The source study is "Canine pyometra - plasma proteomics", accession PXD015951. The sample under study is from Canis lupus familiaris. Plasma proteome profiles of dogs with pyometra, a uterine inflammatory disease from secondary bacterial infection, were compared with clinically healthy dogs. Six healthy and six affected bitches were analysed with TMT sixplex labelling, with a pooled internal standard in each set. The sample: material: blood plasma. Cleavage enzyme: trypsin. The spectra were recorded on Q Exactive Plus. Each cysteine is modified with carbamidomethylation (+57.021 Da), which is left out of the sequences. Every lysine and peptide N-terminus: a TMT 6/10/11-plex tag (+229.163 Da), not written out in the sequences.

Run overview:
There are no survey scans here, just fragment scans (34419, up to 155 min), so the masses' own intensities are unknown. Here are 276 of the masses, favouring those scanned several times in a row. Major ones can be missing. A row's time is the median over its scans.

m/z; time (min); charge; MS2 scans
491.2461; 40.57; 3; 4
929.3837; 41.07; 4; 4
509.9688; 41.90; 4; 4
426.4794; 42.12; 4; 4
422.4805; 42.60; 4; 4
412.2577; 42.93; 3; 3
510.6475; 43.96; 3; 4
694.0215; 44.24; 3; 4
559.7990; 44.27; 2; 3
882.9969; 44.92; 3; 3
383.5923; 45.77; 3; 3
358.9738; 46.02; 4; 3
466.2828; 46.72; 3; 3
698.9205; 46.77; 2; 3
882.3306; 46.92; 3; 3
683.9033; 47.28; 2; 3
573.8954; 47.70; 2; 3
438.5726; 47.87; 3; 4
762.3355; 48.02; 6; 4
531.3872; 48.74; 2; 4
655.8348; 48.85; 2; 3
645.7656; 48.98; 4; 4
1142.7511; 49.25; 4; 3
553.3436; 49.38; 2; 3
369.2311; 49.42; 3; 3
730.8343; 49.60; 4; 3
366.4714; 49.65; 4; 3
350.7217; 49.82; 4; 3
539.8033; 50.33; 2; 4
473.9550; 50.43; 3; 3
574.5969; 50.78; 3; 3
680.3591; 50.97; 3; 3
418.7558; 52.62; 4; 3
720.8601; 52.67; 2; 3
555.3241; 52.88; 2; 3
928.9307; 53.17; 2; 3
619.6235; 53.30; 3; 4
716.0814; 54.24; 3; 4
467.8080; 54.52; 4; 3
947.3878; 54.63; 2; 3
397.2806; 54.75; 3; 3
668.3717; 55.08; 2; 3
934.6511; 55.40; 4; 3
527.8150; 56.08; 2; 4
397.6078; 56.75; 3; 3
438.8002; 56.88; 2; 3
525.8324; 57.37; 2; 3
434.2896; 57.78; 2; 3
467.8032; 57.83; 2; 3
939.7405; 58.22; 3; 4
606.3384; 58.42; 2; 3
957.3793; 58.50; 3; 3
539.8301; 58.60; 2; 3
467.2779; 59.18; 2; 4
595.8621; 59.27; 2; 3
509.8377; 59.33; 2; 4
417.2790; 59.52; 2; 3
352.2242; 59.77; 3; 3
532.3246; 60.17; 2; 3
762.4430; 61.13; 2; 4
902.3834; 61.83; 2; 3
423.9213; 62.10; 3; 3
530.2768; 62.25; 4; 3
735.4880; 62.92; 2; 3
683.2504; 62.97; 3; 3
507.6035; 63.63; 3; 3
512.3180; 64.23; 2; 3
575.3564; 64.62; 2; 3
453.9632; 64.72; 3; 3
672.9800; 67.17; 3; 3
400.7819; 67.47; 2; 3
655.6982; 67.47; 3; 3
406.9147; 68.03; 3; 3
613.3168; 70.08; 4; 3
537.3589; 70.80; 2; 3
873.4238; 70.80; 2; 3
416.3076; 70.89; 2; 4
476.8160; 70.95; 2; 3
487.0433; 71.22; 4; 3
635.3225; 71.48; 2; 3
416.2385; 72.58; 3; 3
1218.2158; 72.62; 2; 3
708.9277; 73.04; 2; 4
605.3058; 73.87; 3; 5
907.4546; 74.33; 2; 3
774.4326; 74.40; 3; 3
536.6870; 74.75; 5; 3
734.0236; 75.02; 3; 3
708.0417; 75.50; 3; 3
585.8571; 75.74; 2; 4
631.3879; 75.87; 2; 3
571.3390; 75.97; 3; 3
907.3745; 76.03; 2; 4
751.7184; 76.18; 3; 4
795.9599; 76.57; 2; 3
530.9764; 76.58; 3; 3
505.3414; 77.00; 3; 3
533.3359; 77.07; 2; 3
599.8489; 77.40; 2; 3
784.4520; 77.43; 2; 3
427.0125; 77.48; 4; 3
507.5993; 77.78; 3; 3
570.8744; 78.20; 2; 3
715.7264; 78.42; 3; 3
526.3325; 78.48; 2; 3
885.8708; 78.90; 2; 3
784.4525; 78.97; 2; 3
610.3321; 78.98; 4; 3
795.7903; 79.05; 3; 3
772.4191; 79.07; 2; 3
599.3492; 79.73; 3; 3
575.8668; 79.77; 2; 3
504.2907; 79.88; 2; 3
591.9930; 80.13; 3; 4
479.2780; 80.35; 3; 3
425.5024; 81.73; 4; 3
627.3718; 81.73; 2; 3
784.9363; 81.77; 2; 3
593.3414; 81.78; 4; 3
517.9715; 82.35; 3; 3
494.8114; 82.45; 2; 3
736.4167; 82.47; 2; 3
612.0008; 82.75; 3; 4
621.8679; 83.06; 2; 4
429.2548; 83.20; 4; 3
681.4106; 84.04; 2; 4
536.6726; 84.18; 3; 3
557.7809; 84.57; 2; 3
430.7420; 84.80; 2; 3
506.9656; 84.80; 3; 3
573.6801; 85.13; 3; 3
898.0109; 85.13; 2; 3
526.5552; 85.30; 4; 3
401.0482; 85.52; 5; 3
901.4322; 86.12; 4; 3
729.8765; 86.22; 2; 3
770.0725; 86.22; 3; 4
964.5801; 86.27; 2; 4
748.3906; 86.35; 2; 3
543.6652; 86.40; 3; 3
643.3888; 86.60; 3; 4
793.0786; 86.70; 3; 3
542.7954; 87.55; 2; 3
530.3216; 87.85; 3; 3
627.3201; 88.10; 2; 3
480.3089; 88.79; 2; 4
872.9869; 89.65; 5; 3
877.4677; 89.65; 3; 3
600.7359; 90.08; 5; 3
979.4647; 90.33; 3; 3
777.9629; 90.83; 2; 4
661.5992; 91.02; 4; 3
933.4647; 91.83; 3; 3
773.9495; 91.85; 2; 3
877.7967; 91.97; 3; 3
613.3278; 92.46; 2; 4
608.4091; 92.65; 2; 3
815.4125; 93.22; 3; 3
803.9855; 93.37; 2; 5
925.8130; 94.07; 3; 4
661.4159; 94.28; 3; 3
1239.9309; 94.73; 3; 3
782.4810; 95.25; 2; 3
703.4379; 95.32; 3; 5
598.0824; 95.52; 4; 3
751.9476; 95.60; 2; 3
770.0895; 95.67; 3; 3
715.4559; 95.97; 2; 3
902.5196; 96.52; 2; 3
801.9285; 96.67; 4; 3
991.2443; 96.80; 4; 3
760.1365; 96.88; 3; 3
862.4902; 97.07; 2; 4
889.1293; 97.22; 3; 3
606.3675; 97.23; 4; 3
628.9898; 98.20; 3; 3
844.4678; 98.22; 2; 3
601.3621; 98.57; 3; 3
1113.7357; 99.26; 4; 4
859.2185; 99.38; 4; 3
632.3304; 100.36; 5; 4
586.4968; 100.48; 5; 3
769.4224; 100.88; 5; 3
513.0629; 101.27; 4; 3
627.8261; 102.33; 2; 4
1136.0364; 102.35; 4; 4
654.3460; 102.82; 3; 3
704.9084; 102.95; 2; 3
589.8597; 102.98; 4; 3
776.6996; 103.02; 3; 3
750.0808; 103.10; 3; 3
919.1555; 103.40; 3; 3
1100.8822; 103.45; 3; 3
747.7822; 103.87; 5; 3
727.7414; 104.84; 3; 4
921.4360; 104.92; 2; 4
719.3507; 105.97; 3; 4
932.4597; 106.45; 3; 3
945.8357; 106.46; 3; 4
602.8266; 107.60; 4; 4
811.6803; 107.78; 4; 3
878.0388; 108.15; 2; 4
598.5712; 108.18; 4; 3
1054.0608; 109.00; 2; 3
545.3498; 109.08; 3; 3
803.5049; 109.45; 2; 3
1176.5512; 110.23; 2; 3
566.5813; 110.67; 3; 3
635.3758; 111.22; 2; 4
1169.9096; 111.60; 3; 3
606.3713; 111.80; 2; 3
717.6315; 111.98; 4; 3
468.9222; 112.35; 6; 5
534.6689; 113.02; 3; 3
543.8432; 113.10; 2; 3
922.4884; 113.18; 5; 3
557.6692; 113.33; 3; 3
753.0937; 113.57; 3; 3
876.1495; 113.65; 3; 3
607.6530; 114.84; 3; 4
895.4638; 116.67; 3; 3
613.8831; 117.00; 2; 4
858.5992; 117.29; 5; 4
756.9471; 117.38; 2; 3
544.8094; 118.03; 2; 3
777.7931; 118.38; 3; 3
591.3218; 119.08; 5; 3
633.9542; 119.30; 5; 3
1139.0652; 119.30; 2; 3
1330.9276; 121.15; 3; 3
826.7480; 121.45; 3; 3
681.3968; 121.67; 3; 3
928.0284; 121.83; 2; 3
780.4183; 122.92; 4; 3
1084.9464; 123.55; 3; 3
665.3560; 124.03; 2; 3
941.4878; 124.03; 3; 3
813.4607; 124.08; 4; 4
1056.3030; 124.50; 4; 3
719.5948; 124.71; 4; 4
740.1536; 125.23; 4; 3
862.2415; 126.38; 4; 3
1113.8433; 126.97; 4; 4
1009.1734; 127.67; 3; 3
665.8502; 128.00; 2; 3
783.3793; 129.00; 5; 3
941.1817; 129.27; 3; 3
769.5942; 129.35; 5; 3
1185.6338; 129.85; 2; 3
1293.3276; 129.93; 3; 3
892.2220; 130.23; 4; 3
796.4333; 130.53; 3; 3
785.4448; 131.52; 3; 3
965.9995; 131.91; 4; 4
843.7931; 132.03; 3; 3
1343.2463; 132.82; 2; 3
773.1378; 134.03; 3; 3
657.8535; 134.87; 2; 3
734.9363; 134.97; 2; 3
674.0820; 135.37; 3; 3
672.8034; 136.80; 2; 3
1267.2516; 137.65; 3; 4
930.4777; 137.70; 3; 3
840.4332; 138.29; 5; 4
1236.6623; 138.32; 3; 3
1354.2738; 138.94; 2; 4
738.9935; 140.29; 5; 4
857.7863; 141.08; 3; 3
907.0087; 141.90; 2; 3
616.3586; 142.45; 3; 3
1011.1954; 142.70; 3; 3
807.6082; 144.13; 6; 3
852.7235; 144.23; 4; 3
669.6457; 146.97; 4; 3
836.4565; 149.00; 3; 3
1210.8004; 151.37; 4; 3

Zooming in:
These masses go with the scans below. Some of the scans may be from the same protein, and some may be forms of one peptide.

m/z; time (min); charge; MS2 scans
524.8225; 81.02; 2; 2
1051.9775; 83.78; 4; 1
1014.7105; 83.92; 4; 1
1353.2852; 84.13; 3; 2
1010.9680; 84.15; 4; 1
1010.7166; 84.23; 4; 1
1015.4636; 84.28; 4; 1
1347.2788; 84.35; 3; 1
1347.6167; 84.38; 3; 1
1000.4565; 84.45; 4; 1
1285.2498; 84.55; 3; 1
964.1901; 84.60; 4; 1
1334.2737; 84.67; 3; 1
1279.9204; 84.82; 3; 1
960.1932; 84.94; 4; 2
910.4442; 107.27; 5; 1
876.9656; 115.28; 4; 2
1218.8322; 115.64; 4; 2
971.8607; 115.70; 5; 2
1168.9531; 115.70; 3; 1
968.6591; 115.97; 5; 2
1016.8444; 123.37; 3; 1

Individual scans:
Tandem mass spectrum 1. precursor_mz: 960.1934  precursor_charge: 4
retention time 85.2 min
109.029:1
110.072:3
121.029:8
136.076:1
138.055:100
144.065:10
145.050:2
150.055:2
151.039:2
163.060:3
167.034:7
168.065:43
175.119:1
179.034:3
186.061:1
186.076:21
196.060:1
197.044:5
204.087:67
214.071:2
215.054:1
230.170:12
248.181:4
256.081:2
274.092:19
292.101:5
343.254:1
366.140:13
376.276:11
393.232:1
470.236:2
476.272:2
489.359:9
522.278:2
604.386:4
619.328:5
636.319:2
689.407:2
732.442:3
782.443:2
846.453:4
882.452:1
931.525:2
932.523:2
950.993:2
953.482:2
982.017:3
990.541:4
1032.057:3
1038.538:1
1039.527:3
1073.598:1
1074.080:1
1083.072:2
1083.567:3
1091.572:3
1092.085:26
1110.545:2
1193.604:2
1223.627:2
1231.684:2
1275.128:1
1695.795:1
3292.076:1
Peak labels:
y(1) 376.276
y(2) 489.359
y(3) 604.386
y(4) 732.442
y(9) 1231.684
b(1) 393.232
b(2) 522.278
b(3) 636.319
ox HexNAc fragment 138.055
ox HexNAc fragment 144.065
ox HexNAc-2H2O 168.065
ox HexNAc-H2O 186.076
ox HexNAc 204.087
ox NeuAc-H2O 274.092
ox NeuAc 292.101
ox HexHexNAc 366.140
Y0^2 990.541
Y1^2 1092.085
int INNQ 470.236
imm Y 136.076
tag ion 230.170
Candidates:
#1 YEN(+1856.66)LSAINNQDIK as its M+1 isotope	highly likely, 90%

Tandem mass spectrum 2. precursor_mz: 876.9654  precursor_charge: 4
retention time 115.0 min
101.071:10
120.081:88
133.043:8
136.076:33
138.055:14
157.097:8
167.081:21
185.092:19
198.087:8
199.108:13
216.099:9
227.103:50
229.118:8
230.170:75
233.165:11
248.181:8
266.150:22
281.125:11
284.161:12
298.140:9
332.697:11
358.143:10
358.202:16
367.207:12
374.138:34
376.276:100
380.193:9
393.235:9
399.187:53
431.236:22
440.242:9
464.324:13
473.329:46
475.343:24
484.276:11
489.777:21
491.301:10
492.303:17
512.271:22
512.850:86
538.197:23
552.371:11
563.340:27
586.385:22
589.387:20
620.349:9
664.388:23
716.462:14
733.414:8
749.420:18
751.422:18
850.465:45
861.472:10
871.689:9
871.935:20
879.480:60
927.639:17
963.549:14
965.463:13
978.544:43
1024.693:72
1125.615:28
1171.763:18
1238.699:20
Peak labels:
y(1) 376.276
y(2) 475.343
y(3) 589.387
y(4) 749.420
y(5) 850.465
y(6) 963.549
b(1) 393.235
b(2) 492.303
b(3) 563.340
b(4) 664.388
b(5) 751.422
b(6) 879.480
b(7) 978.544
b(8) 1125.615
b(9) 1238.699
b(5)-H2O 733.414
b(6)-H2O 861.472
int PSV-H2O 266.150
int PSV 284.161
int PSVD 399.187
int PSVDI 512.271
imm Q 101.071
imm F 120.081
imm C(cam) 133.043
imm Y 136.076
tag ion 230.170
Candidates:
#1 YVATSQVFLPSVDIIQGSDEYITCNVK	almost certain, 99%

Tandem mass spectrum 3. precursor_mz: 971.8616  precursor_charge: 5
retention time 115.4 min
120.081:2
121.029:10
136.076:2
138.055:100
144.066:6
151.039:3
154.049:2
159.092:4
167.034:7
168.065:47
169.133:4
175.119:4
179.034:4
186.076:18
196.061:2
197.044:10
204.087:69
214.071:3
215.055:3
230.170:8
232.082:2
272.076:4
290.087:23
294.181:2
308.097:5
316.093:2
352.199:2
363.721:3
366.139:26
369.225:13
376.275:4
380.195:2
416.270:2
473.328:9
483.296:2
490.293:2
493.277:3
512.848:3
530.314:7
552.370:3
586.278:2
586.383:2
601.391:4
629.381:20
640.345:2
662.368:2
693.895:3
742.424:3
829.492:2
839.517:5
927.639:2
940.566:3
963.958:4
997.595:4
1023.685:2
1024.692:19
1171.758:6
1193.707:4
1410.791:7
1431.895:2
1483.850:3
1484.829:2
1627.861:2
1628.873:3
Peak labels: -
Candidates: unassigned

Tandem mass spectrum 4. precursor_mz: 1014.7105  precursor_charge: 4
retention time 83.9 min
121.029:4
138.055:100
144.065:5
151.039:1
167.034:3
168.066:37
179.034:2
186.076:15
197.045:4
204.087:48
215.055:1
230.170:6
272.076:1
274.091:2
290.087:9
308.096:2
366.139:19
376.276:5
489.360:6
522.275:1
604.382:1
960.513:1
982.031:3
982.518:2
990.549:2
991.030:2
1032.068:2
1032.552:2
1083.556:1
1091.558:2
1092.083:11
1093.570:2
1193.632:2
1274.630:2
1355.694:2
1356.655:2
Peak labels:
y(1) 376.276
y(2) 489.360
y(3) 604.382
y(6) 960.513
b(2) 522.275
ox HexNAc fragment 138.055
ox HexNAc fragment 144.065
ox HexNAc-2H2O 168.066
ox HexNAc-H2O 186.076
ox HexNAc 204.087
ox NeuGc-H2O 290.087
ox NeuGc 308.096
ox HexHexNAc 366.139
Y0^2 990.549
Y1^2 1092.083
Y2^2 1193.632
Y3^2 1274.630
Y4^2 1355.694
tag ion 230.170
Candidates:
#1 YEN(+2074.71)LSAINNQDIK as its M+1 isotope	highly likely, 90%

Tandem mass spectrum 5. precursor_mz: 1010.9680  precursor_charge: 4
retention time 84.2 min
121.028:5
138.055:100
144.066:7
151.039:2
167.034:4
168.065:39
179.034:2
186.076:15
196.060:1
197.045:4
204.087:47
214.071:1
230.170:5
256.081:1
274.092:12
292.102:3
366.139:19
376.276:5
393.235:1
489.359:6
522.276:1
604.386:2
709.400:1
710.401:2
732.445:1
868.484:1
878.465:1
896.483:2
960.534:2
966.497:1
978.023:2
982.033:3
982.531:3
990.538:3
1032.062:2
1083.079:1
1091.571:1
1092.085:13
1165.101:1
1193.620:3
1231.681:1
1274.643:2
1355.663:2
Peak labels:
y(1) 376.276
y(2) 489.359
y(3) 604.386
y(4) 732.445
y(6) 960.534
y(9) 1231.681
b(1) 393.235
b(2) 522.276
ox HexNAc fragment 138.055
ox HexNAc fragment 144.066
ox HexNAc-2H2O 168.065
ox HexNAc-H2O 186.076
ox HexNAc 204.087
ox HexHexNAc 366.139
Y0^2 990.538
Y1^2 1092.085
Y1+Fuc^2 1165.101
Y2^2 1193.620
Y3^2 1274.643
Y4^2 1355.663
tag ion 230.170
Candidates:
#1 YENLSAINNQDIK, glycosylated (about 2061 Da of glycan, composition uncertain)	highly likely, 90%

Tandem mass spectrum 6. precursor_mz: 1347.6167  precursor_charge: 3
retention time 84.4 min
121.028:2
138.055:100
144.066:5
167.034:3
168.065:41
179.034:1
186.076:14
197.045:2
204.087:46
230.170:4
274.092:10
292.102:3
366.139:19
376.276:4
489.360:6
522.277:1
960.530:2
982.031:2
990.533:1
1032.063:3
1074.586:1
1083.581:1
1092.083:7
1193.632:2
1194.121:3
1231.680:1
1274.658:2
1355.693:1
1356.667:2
Peak labels:
y(1) 376.276
y(2) 489.360
y(6) 960.530
y(9) 1231.680
b(2) 522.277
ox HexNAc fragment 138.055
ox HexNAc fragment 144.066
ox HexNAc-2H2O 168.065
ox HexNAc-H2O 186.076
ox HexNAc 204.087
ox HexHexNAc 366.139
Y1^2 1092.083
Y2^2 1193.632
Y3^2 1274.658
tag ion 230.170
Candidates:
#1 YENLSAINNQDIK, glycosylated (about 2061 Da of glycan, composition uncertain)	highly likely, 90%

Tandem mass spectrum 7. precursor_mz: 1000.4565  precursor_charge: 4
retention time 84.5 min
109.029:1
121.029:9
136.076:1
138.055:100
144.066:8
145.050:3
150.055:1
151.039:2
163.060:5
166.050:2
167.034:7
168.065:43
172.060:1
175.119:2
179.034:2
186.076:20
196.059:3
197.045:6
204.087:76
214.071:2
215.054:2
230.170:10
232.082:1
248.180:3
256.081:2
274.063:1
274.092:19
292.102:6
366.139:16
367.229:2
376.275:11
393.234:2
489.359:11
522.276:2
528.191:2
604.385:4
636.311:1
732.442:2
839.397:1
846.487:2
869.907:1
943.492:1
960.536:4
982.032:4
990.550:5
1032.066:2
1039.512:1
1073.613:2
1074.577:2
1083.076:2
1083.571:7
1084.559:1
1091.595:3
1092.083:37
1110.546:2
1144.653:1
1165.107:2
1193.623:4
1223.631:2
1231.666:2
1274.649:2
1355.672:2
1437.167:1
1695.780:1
Peak labels:
y(1) 376.275
y(2) 489.359
y(3) 604.385
y(4) 732.442
y(5) 846.487
y(6) 960.536
y(7) 1073.613
y(8) 1144.653
y(9) 1231.666
b(1) 393.234
b(2) 522.276
b(3) 636.311
y(6)-NH3 943.492
ox HexNAc fragment 138.055
ox HexNAc fragment 144.066
ox HexNAc-2H2O 168.065
ox HexNAc-H2O 186.076
ox HexNAc 204.087
ox NeuAc-H2O 274.092
ox NeuAc 292.102
ox HexHexNAc 366.139
ox Hex2HexNAc 528.191
Y0^2 990.550
Y1^2 1092.083
Y1+Fuc^2 1165.107
Y2^2 1193.623
Y3^2 1274.649
Y4^2 1355.672
imm Y 136.076
tag ion 230.170
Candidates:
#1 YEN(+2018.71)LSAINNQDIK	highly likely, 90%

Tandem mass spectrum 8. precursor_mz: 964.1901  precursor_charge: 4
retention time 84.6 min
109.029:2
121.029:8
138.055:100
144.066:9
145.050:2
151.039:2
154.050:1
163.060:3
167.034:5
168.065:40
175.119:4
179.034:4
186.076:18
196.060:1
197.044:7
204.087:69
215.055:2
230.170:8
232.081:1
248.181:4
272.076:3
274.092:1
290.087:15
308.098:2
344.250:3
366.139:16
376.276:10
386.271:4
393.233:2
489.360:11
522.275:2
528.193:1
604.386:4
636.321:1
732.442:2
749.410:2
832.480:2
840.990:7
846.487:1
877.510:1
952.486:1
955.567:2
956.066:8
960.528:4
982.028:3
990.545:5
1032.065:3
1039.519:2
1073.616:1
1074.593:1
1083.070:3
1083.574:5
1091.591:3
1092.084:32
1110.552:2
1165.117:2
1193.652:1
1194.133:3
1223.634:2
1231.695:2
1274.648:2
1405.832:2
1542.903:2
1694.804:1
Peak labels:
y(1) 376.276
y(2) 489.360
y(3) 604.386
y(4) 732.442
y(5) 846.487
y(6) 960.528
y(7) 1073.616
y(9) 1231.695
b(1) 393.233
b(2) 522.275
b(3) 636.321
b(4) 749.410
ox HexNAc fragment 138.055
ox HexNAc fragment 144.066
ox HexNAc-2H2O 168.065
ox HexNAc-H2O 186.076
ox HexNAc 204.087
ox NeuGc-H2O 290.087
ox NeuGc 308.098
ox HexHexNAc 366.139
ox Hex2HexNAc 528.193
Y0^2 990.545
Y1^2 1092.084
Y1+Fuc^2 1165.117
Y3^2 1274.648
tag ion 230.170
Candidates:
#1 YEN(+1872.65)LSAINNQDIK as its M+1 isotope	highly likely, 90%

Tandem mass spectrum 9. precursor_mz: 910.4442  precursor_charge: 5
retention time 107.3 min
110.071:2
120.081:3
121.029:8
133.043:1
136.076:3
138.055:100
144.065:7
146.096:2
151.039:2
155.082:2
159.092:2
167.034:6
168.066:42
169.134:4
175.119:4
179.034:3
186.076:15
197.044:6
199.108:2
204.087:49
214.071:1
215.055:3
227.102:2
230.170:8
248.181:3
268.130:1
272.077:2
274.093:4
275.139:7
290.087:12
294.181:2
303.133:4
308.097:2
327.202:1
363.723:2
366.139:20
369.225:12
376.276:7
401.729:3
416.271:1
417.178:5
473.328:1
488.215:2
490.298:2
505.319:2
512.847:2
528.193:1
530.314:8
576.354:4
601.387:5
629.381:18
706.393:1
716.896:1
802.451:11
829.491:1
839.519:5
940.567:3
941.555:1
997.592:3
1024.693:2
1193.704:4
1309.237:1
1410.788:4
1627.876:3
Peak labels: -
Candidates: none found

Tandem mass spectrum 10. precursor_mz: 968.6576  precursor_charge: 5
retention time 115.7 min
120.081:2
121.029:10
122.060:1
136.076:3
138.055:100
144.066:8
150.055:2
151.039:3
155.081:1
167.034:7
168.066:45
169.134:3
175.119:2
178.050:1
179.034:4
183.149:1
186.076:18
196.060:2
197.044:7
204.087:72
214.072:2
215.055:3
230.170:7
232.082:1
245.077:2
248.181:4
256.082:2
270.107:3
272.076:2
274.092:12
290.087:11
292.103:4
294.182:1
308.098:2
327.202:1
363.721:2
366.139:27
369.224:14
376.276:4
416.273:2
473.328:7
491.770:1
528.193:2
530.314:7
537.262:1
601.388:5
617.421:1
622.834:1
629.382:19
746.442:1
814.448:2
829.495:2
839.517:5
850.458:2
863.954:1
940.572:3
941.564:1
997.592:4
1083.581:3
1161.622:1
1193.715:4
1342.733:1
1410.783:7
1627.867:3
Peak labels: -
Candidates: unidentified

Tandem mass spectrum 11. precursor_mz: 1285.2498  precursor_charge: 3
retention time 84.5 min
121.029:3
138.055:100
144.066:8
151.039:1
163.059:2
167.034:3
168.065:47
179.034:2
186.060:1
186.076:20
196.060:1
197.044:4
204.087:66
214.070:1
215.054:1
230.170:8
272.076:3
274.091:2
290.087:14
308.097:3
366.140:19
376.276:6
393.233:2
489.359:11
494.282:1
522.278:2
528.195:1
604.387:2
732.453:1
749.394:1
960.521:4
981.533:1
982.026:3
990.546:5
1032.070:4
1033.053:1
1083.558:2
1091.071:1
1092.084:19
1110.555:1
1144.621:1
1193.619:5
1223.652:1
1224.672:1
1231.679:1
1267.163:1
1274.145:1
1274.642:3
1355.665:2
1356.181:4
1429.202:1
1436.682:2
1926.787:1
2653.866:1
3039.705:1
Peak labels:
y(1) 376.276
y(2) 489.359
y(3) 604.387
y(4) 732.453
y(6) 960.521
y(9) 1231.679
b(1) 393.233
b(2) 522.278
b(4) 749.394
a(2) 494.282
ox HexNAc fragment 138.055
ox HexNAc fragment 144.066
ox HexNAc-2H2O 168.065
ox HexNAc-H2O 186.076
ox HexNAc 204.087
ox NeuGc-H2O 290.087
ox NeuGc 308.097
ox HexHexNAc 366.140
ox Hex2HexNAc 528.195
Y0^2 990.546
Y1^2 1092.084
Y2^2 1193.619
Y3^2 1274.642
Y4^2 1355.665
Y5^2 1436.682
tag ion 230.170
Candidates:
#1 YEN(+1871.63)LSAINNQDIK as its M+2 isotope	highly likely, 90%

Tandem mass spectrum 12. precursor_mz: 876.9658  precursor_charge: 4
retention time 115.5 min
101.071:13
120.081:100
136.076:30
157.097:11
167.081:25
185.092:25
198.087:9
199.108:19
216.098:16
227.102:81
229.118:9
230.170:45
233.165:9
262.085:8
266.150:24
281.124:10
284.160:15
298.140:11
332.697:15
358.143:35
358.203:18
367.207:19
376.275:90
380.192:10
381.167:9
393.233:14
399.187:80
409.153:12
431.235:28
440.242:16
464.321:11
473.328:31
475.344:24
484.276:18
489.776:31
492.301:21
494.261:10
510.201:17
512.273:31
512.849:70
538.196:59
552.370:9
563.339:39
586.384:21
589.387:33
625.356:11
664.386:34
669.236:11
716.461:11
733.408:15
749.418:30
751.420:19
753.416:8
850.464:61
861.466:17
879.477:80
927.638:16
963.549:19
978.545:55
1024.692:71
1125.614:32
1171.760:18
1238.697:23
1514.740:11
Same precursor as scan 2. The peaks in common include scan 2's b(8), b(9), y(1), y(2), y(3), y(4), y(5) and y(6).
Peak labels:
y(1) 376.275
y(2) 475.344
y(3) 589.387
y(4) 749.418
y(5) 850.464
y(6) 963.549
y(11) 1514.740
b(1) 393.233
b(2) 492.301
b(3) 563.339
b(4) 664.386
b(5) 751.420
b(6) 879.477
b(7) 978.545
b(8) 1125.614
b(9) 1238.697
b(5)-H2O 733.408
b(6)-H2O 861.466
int PS-CO 157.097
int PS-H2O 167.081
int PS 185.092
int SQ-H2O 198.087
int SQ 216.098
int DI 229.118
int TC 262.085
int PSV-H2O 266.150
int PSV 284.160
int PSVD 399.187
int PSVDI 512.273
int PSVDII 625.356
imm Q 101.071
imm F 120.081
imm Y 136.076
tag ion 230.170
Candidates:
#1 YVATSQVFLPSVDIIQGSDEYITCNVK	almost certain, 99%

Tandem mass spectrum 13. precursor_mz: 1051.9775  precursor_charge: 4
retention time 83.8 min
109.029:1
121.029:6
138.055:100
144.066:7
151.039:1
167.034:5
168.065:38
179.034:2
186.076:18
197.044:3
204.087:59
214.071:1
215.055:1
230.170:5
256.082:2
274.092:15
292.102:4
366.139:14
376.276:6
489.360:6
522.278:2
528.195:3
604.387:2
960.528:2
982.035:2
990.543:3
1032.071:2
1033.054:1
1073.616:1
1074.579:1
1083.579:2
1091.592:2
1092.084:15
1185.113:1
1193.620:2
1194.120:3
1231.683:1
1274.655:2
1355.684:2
Peak labels:
y(1) 376.276
y(2) 489.360
y(3) 604.387
y(6) 960.528
y(7) 1073.616
y(9) 1231.683
b(2) 522.278
ox HexNAc fragment 138.055
ox HexNAc fragment 144.066
ox HexNAc-2H2O 168.065
ox HexNAc-H2O 186.076
ox HexNAc 204.087
ox HexHexNAc 366.139
ox Hex2HexNAc 528.195
Y0^2 990.543
Y1^2 1092.084
Y2^2 1193.620
Y3^2 1274.655
Y4^2 1355.684
tag ion 230.170
Y2^2 M+1 1194.120
Candidates:
#1 YENLSAINNQDIK plus an N-glycan near 2223 Da; its composition is open, taking the precursor as the M+2 isotope peak	highly likely, 90%

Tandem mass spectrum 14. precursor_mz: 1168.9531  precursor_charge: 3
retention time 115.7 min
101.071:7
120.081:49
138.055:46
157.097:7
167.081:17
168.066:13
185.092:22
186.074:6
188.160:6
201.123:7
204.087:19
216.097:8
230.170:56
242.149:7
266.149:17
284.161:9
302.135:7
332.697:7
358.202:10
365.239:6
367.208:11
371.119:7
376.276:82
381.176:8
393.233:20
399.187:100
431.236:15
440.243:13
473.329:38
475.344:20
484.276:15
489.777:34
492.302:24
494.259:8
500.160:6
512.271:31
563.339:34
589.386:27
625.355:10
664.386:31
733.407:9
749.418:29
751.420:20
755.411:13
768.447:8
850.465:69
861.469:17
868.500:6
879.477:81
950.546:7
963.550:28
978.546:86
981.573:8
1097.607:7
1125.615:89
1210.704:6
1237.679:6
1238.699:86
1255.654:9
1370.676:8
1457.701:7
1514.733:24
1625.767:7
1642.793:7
The same neutral mass as scan 12, in a different charge state and at about the same time. The peaks in common include scan 12's b(9), y(1), y(2), y(3), y(4), y(5), y(6) and y(11).
Peak labels:
y(1) 376.276
y(2) 475.344
y(3) 589.386
y(4) 749.418
y(5) 850.465
y(6) 963.550
y(8) 1255.654
y(9) 1370.676
y(10) 1457.701
y(11) 1514.733
y(12) 1642.793
b(1) 393.233
b(2) 492.302
b(3) 563.339
b(4) 664.386
b(5) 751.420
b(6) 879.477
b(7) 978.546
b(8) 1125.615
b(9) 1238.699
y(12)-NH3 1625.767
b(5)-H2O 733.407
b(6)-H2O 861.469
a(1) 365.239
a(7) 950.546
a(9) 1210.704
int PS-CO 157.097
int PS-H2O 167.081
int PS 185.092
int SQ 216.097
int IQ 242.149
int PSV-H2O 266.149
int PSV 284.161
int SVD 302.135
int PSVD 399.187
int PSVDI 512.271
int PSVDII 625.355
imm Q 101.071
imm F 120.081
tag ion 230.170
Candidates:
#1 YVATSQVFLPSVDIIQGSDEYITCNVK	almost certain, 99%

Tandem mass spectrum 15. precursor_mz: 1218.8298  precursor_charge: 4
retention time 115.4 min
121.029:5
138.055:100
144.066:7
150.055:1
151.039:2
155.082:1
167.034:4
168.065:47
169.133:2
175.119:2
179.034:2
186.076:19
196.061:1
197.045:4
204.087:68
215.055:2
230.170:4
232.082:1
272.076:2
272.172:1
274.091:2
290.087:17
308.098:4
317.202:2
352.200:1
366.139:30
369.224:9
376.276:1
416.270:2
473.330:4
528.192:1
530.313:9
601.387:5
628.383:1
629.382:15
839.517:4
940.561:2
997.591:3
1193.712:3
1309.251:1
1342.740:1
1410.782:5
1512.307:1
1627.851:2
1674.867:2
Peak labels:
y(1) 175.119
y(2) 272.172
y(3) 369.224
b(1) 317.202
b(2) 416.270
b(3) 530.313
b(4) 629.382
b(6) 839.517
b(7) 940.561
b(8) 997.591
b(10) 1193.712
y(3)-NH3 352.200
a(4) 601.387
ox HexNAc fragment 138.055
ox HexNAc fragment 144.066
ox HexNAc-2H2O 168.065
ox HexNAc-H2O 186.076
ox HexNAc 204.087
ox NeuGc-H2O 290.087
ox NeuGc 308.098
ox HexHexNAc 366.139
ox Hex2HexNAc 528.192
Y0^2 1309.251
Y1^2 1410.782
int GP 155.082
tag ion 230.170
Candidates:
#1 SVNVPITGPVPTSPN(+2253.78)VTVFIPPR as its M+1 isotope	highly likely, 90%

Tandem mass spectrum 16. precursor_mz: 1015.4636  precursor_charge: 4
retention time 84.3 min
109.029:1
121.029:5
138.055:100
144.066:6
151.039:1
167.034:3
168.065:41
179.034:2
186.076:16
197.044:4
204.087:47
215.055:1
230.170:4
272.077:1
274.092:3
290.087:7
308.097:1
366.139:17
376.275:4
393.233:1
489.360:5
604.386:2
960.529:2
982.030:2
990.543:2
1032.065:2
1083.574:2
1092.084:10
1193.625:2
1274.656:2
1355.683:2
Peak labels:
y(1) 376.275
y(2) 489.360
y(3) 604.386
y(6) 960.529
b(1) 393.233
ox HexNAc fragment 138.055
ox HexNAc fragment 144.066
ox HexNAc-2H2O 168.065
ox HexNAc-H2O 186.076
ox HexNAc 204.087
ox HexHexNAc 366.139
Y0^2 990.543
Y1^2 1092.084
Y2^2 1193.625
Y3^2 1274.656
Y4^2 1355.683
tag ion 230.170
Candidates:
#1 YENLSAINNQDIK plus an N-glycan near 2077 Da; its composition is open, taking the precursor as the M+2 isotope peak	highly likely, 90%

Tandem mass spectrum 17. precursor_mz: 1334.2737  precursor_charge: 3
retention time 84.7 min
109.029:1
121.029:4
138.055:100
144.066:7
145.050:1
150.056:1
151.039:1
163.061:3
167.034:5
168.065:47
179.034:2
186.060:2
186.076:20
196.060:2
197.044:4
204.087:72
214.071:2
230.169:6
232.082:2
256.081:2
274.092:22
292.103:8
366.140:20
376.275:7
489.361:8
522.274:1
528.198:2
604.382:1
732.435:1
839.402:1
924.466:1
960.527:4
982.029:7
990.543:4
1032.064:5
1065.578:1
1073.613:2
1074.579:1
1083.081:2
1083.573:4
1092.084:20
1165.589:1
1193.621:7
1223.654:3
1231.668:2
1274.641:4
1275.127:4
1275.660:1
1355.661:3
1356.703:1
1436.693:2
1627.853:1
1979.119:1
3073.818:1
Peak labels:
y(1) 376.275
y(2) 489.361
y(3) 604.382
y(4) 732.435
y(6) 960.527
y(7) 1073.613
y(9) 1231.668
b(2) 522.274
ox HexNAc fragment 138.055
ox HexNAc fragment 144.066
ox HexNAc-2H2O 168.065
ox HexNAc-H2O 186.076
ox HexNAc 204.087
ox HexHexNAc 366.140
ox Hex2HexNAc 528.198
Y0^2 990.543
Y1^2 1092.084
Y2^2 1193.621
Y3^2 1274.641
Y4^2 1355.661
Y5^2 1436.693
tag ion 230.169
Candidates:
#1 YENLSAINNQDIK plus an N-glycan near 2020 Da; its composition is open, taking the precursor as the M+1 isotope peak	highly likely, 90%

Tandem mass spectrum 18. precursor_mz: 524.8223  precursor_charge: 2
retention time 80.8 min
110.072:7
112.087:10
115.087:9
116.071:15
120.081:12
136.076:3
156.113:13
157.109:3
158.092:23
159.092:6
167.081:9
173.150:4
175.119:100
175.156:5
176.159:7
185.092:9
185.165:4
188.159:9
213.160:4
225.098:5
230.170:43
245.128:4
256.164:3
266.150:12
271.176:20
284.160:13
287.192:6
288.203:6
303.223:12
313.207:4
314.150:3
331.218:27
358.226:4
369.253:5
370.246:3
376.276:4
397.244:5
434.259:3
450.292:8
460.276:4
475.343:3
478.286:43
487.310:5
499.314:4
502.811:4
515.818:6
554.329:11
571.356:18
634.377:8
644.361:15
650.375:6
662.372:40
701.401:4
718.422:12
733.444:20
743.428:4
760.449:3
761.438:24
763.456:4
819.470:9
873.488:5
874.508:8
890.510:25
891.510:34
Peak labels:
y(1) 175.119
y(2) 288.203
y(5) 571.356
y(6) 718.422
b(1) 331.218
b(2) 478.286
b(4) 662.372
b(5) 761.438
y(1)-H2O 157.109
y(1)-NH3 158.092
y(2)-NH3 271.176
y(3)-NH3 370.246
y(5)-NH3 554.329
y(6)-NH3 701.401
b(2)-H2O 460.276
b(4)-H2O 644.361
b(5)-H2O 743.428
a(1) 303.223
a(2) 450.292
a(4) 634.377
a(5) 733.444
p-H2O^2 515.818
int PS-H2O 167.081
int PS 185.092
int VL-CO 185.165
int VL 213.160
int FP 245.128
int PSV-H2O 266.150
int PSV 284.160
int PSVL 397.244
imm R-NH3 112.087
imm F 120.081
tag ion 230.170
Candidates:
#1 TFPSVLR	almost certain, 99%

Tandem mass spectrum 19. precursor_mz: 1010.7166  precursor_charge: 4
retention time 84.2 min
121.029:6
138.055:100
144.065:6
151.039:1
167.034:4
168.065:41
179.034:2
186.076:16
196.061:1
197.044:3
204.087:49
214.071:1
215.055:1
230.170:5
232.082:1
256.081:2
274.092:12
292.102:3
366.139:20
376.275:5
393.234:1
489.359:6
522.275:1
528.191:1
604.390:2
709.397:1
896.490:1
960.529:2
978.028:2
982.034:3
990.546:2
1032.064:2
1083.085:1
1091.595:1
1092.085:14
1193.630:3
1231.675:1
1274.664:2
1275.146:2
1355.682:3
Peak labels:
y(1) 376.275
y(2) 489.359
y(3) 604.390
y(6) 960.529
y(9) 1231.675
b(1) 393.234
b(2) 522.275
ox HexNAc fragment 138.055
ox HexNAc fragment 144.065
ox HexNAc-2H2O 168.065
ox HexNAc-H2O 186.076
ox HexNAc 204.087
ox NeuAc-H2O 274.092
ox NeuAc 292.102
ox HexHexNAc 366.139
ox Hex2HexNAc 528.191
Y0^2 990.546
Y1^2 1092.085
Y2^2 1193.630
Y4^2 1355.682
tag ion 230.170
Candidates:
#1 YENLSAINNQDIK carrying about 2060 Da of N-glycan of unsettled composition	highly likely, 90%

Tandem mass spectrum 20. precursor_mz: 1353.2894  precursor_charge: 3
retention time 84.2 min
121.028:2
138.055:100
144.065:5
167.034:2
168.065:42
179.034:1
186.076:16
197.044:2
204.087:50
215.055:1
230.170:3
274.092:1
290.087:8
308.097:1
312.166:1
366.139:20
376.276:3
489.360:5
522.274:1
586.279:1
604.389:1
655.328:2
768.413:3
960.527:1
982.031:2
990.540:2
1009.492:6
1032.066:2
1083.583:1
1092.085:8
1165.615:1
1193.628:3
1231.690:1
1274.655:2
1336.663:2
Peak labels:
y(1) 376.276
y(2) 489.360
y(3) 604.389
y(6) 960.527
y(9) 1231.690
b(2) 522.274
ox HexNAc fragment 138.055
ox HexNAc fragment 144.065
ox HexNAc-2H2O 168.065
ox HexNAc-H2O 186.076
ox HexNAc 204.087
ox HexHexNAc 366.139
Y0^2 990.540
Y1^2 1092.085
Y2^2 1193.628
Y3^2 1274.655
tag ion 230.170
Candidates:
#1 YENLSAINNQDIK carrying about 2077 Da of N-glycan of unsettled composition, taking the precursor as the M+1 isotope peak	highly likely, 90%

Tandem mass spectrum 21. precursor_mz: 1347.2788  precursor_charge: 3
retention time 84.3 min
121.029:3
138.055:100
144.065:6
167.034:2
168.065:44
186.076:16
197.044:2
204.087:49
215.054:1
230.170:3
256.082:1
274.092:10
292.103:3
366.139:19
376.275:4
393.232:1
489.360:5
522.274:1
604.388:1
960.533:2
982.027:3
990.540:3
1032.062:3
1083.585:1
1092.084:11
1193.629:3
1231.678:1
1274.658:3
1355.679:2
Peak labels:
y(1) 376.275
y(2) 489.360
y(3) 604.388
y(6) 960.533
y(9) 1231.678
b(1) 393.232
b(2) 522.274
ox HexNAc fragment 138.055
ox HexNAc fragment 144.065
ox HexNAc-2H2O 168.065
ox HexNAc-H2O 186.076
ox HexNAc 204.087
ox NeuAc-H2O 274.092
ox NeuAc 292.103
ox HexHexNAc 366.139
Y0^2 990.540
Y1^2 1092.084
Y2^2 1193.629
Y3^2 1274.658
Y4^2 1355.679
tag ion 230.170
Candidates:
#1 YENLSAINNQDIK carrying about 2060 Da of N-glycan of unsettled composition	highly likely, 90%

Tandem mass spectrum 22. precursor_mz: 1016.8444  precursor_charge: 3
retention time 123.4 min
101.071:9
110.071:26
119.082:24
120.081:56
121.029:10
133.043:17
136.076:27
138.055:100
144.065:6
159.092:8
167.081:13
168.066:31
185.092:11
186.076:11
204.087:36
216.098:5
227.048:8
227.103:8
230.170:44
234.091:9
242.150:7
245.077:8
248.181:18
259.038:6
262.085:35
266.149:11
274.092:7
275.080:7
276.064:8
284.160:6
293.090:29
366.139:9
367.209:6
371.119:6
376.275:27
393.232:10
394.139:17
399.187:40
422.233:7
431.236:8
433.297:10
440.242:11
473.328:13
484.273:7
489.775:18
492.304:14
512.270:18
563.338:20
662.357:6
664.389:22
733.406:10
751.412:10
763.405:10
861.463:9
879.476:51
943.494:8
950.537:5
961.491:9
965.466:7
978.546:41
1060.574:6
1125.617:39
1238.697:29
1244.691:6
Against scan 2, this peptide measures about 456.32 Da lighter. Recurring here: that scan's b(2), b(3), b(4), b(5), b(6), b(7), b(8) and b(9). Moved by the same mass: scan 2's y(4) to 293.090 (y(2) here), y(5) to 394.139 (y(3) here).
Peak labels:
y(2) 293.090
y(3) 394.139
b(1) 393.232
b(2) 492.304
b(3) 563.338
b(4) 664.389
b(5) 751.412
b(6) 879.476
b(7) 978.546
b(8) 1125.617
b(9) 1238.697
y(2)-H2O 275.080
y(2)-NH3 276.064
b(5)-H2O 733.406
b(6)-H2O 861.463
int PSV-H2O 266.149
int PSV 284.160
int PSVD 399.187
int PSVDI 512.270
imm Q 101.071
imm F 120.081
imm C(cam) 133.043
imm Y 136.076
tag ion 230.170
Candidates:
#1 YVATSQVFLPSVDIIQGSDEYITCN	highly likely, 90%

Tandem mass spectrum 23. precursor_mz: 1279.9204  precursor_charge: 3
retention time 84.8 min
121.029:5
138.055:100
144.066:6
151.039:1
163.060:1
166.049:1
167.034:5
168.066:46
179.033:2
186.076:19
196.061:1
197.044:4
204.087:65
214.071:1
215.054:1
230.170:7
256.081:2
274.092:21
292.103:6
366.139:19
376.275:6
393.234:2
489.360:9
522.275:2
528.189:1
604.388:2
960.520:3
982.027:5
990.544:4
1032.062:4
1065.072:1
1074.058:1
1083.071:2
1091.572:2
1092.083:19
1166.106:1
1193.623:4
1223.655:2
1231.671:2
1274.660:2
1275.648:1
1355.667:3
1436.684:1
Peak labels:
y(1) 376.275
y(2) 489.360
y(3) 604.388
y(6) 960.520
y(9) 1231.671
b(1) 393.234
b(2) 522.275
ox HexNAc fragment 138.055
ox HexNAc fragment 144.066
ox HexNAc-2H2O 168.066
ox HexNAc-H2O 186.076
ox HexNAc 204.087
ox HexHexNAc 366.139
ox Hex2HexNAc 528.189
Y0^2 990.544
Y1^2 1092.083
Y2^2 1193.623
Y3^2 1274.660
Y4^2 1355.667
Y5^2 1436.684
tag ion 230.170
Candidates:
#1 YENLSAINNQDIK, glycosylated (about 1858 Da of glycan, composition uncertain)	highly likely, 90%

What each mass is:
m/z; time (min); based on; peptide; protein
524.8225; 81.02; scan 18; TFPSVLR; Ig-like domain-containing protein (A0A8C0Q5S7)
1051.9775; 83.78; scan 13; YENLSAINNQDIK, glycosylated (about 2223 Da of glycan, composition uncertain), taking the precursor as the M+2 isotope peak; Ig-like domain-containing protein (A0A8C0Q5S7)
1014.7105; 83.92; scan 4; YEN(+2074.71)LSAINNQDIK as its M+1 isotope; Ig-like domain-containing protein (A0A8C0Q5S7)
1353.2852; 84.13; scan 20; YENLSAINNQDIK plus an N-glycan near 2077 Da; its composition is open, taking the precursor as the M+1 isotope peak; Ig-like domain-containing protein (A0A8C0Q5S7)
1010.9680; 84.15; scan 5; YENLSAINNQDIK, glycosylated (about 2061 Da of glycan, composition uncertain); Ig-like domain-containing protein (A0A8C0Q5S7)
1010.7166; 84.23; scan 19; YENLSAINNQDIK with an N-glycan of about 2060 Da, composition not settled; Ig-like domain-containing protein (A0A8C0Q5S7)
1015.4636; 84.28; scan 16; YENLSAINNQDIK with an N-glycan of about 2077 Da, composition not settled, taking the precursor as the M+2 isotope peak; Ig-like domain-containing protein (A0A8C0Q5S7)
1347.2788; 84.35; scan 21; YENLSAINNQDIK, glycosylated (about 2060 Da of glycan, composition uncertain); Ig-like domain-containing protein (A0A8C0Q5S7)
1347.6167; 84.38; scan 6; YENLSAINNQDIK carrying about 2061 Da of N-glycan of unsettled composition; Ig-like domain-containing protein (A0A8C0Q5S7)
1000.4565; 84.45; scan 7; YEN(+2018.71)LSAINNQDIK; Ig-like domain-containing protein (A0A8C0Q5S7)
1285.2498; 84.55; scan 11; YEN(+1871.63)LSAINNQDIK as its M+2 isotope; Ig-like domain-containing protein (A0A8C0Q5S7)
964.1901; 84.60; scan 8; YEN(+1872.65)LSAINNQDIK as its M+1 isotope; Ig-like domain-containing protein (A0A8C0Q5S7)
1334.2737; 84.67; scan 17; YENLSAINNQDIK plus an N-glycan near 2020 Da; its composition is open, taking the precursor as the M+1 isotope peak; Ig-like domain-containing protein (A0A8C0Q5S7)
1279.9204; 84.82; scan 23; YENLSAINNQDIK plus an N-glycan near 1858 Da; its composition is open; Ig-like domain-containing protein (A0A8C0Q5S7)
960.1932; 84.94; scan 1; YEN(+1856.66)LSAINNQDIK as its M+1 isotope; Ig-like domain-containing protein (A0A8C0Q5S7)
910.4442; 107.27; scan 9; no label; -
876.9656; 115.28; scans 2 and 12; YVATSQVFLPSVDIIQGSDEYITCNVK; Ig-like domain-containing protein (A0A8C0Q5S7)
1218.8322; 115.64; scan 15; SVNVPITGPVPTSPN(+2253.78)VTVFIPPR as its M+1 isotope; Ig-like domain-containing protein (A0A8C0Q5S7)
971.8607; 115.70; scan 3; no label; -
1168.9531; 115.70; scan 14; YVATSQVFLPSVDIIQGSDEYITCNVK; Ig-like domain-containing protein (A0A8C0Q5S7)
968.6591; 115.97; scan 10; no label; -
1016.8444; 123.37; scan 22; YVATSQVFLPSVDIIQGSDEYITCN; Ig-like domain-containing protein (A0A8C0Q5S7)

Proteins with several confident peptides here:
- Scans 1, 2, 4, 5, 6, 7, 8, 11, 12, 13, 14, 15, 16, 17, 18, 19, 20, 21, 22 and 23: 5 peptides of Ig-like domain-containing protein (A0A8C0Q5S7). These scans cover residues 19-38, 42-68 and 75-97 of its 485 residues.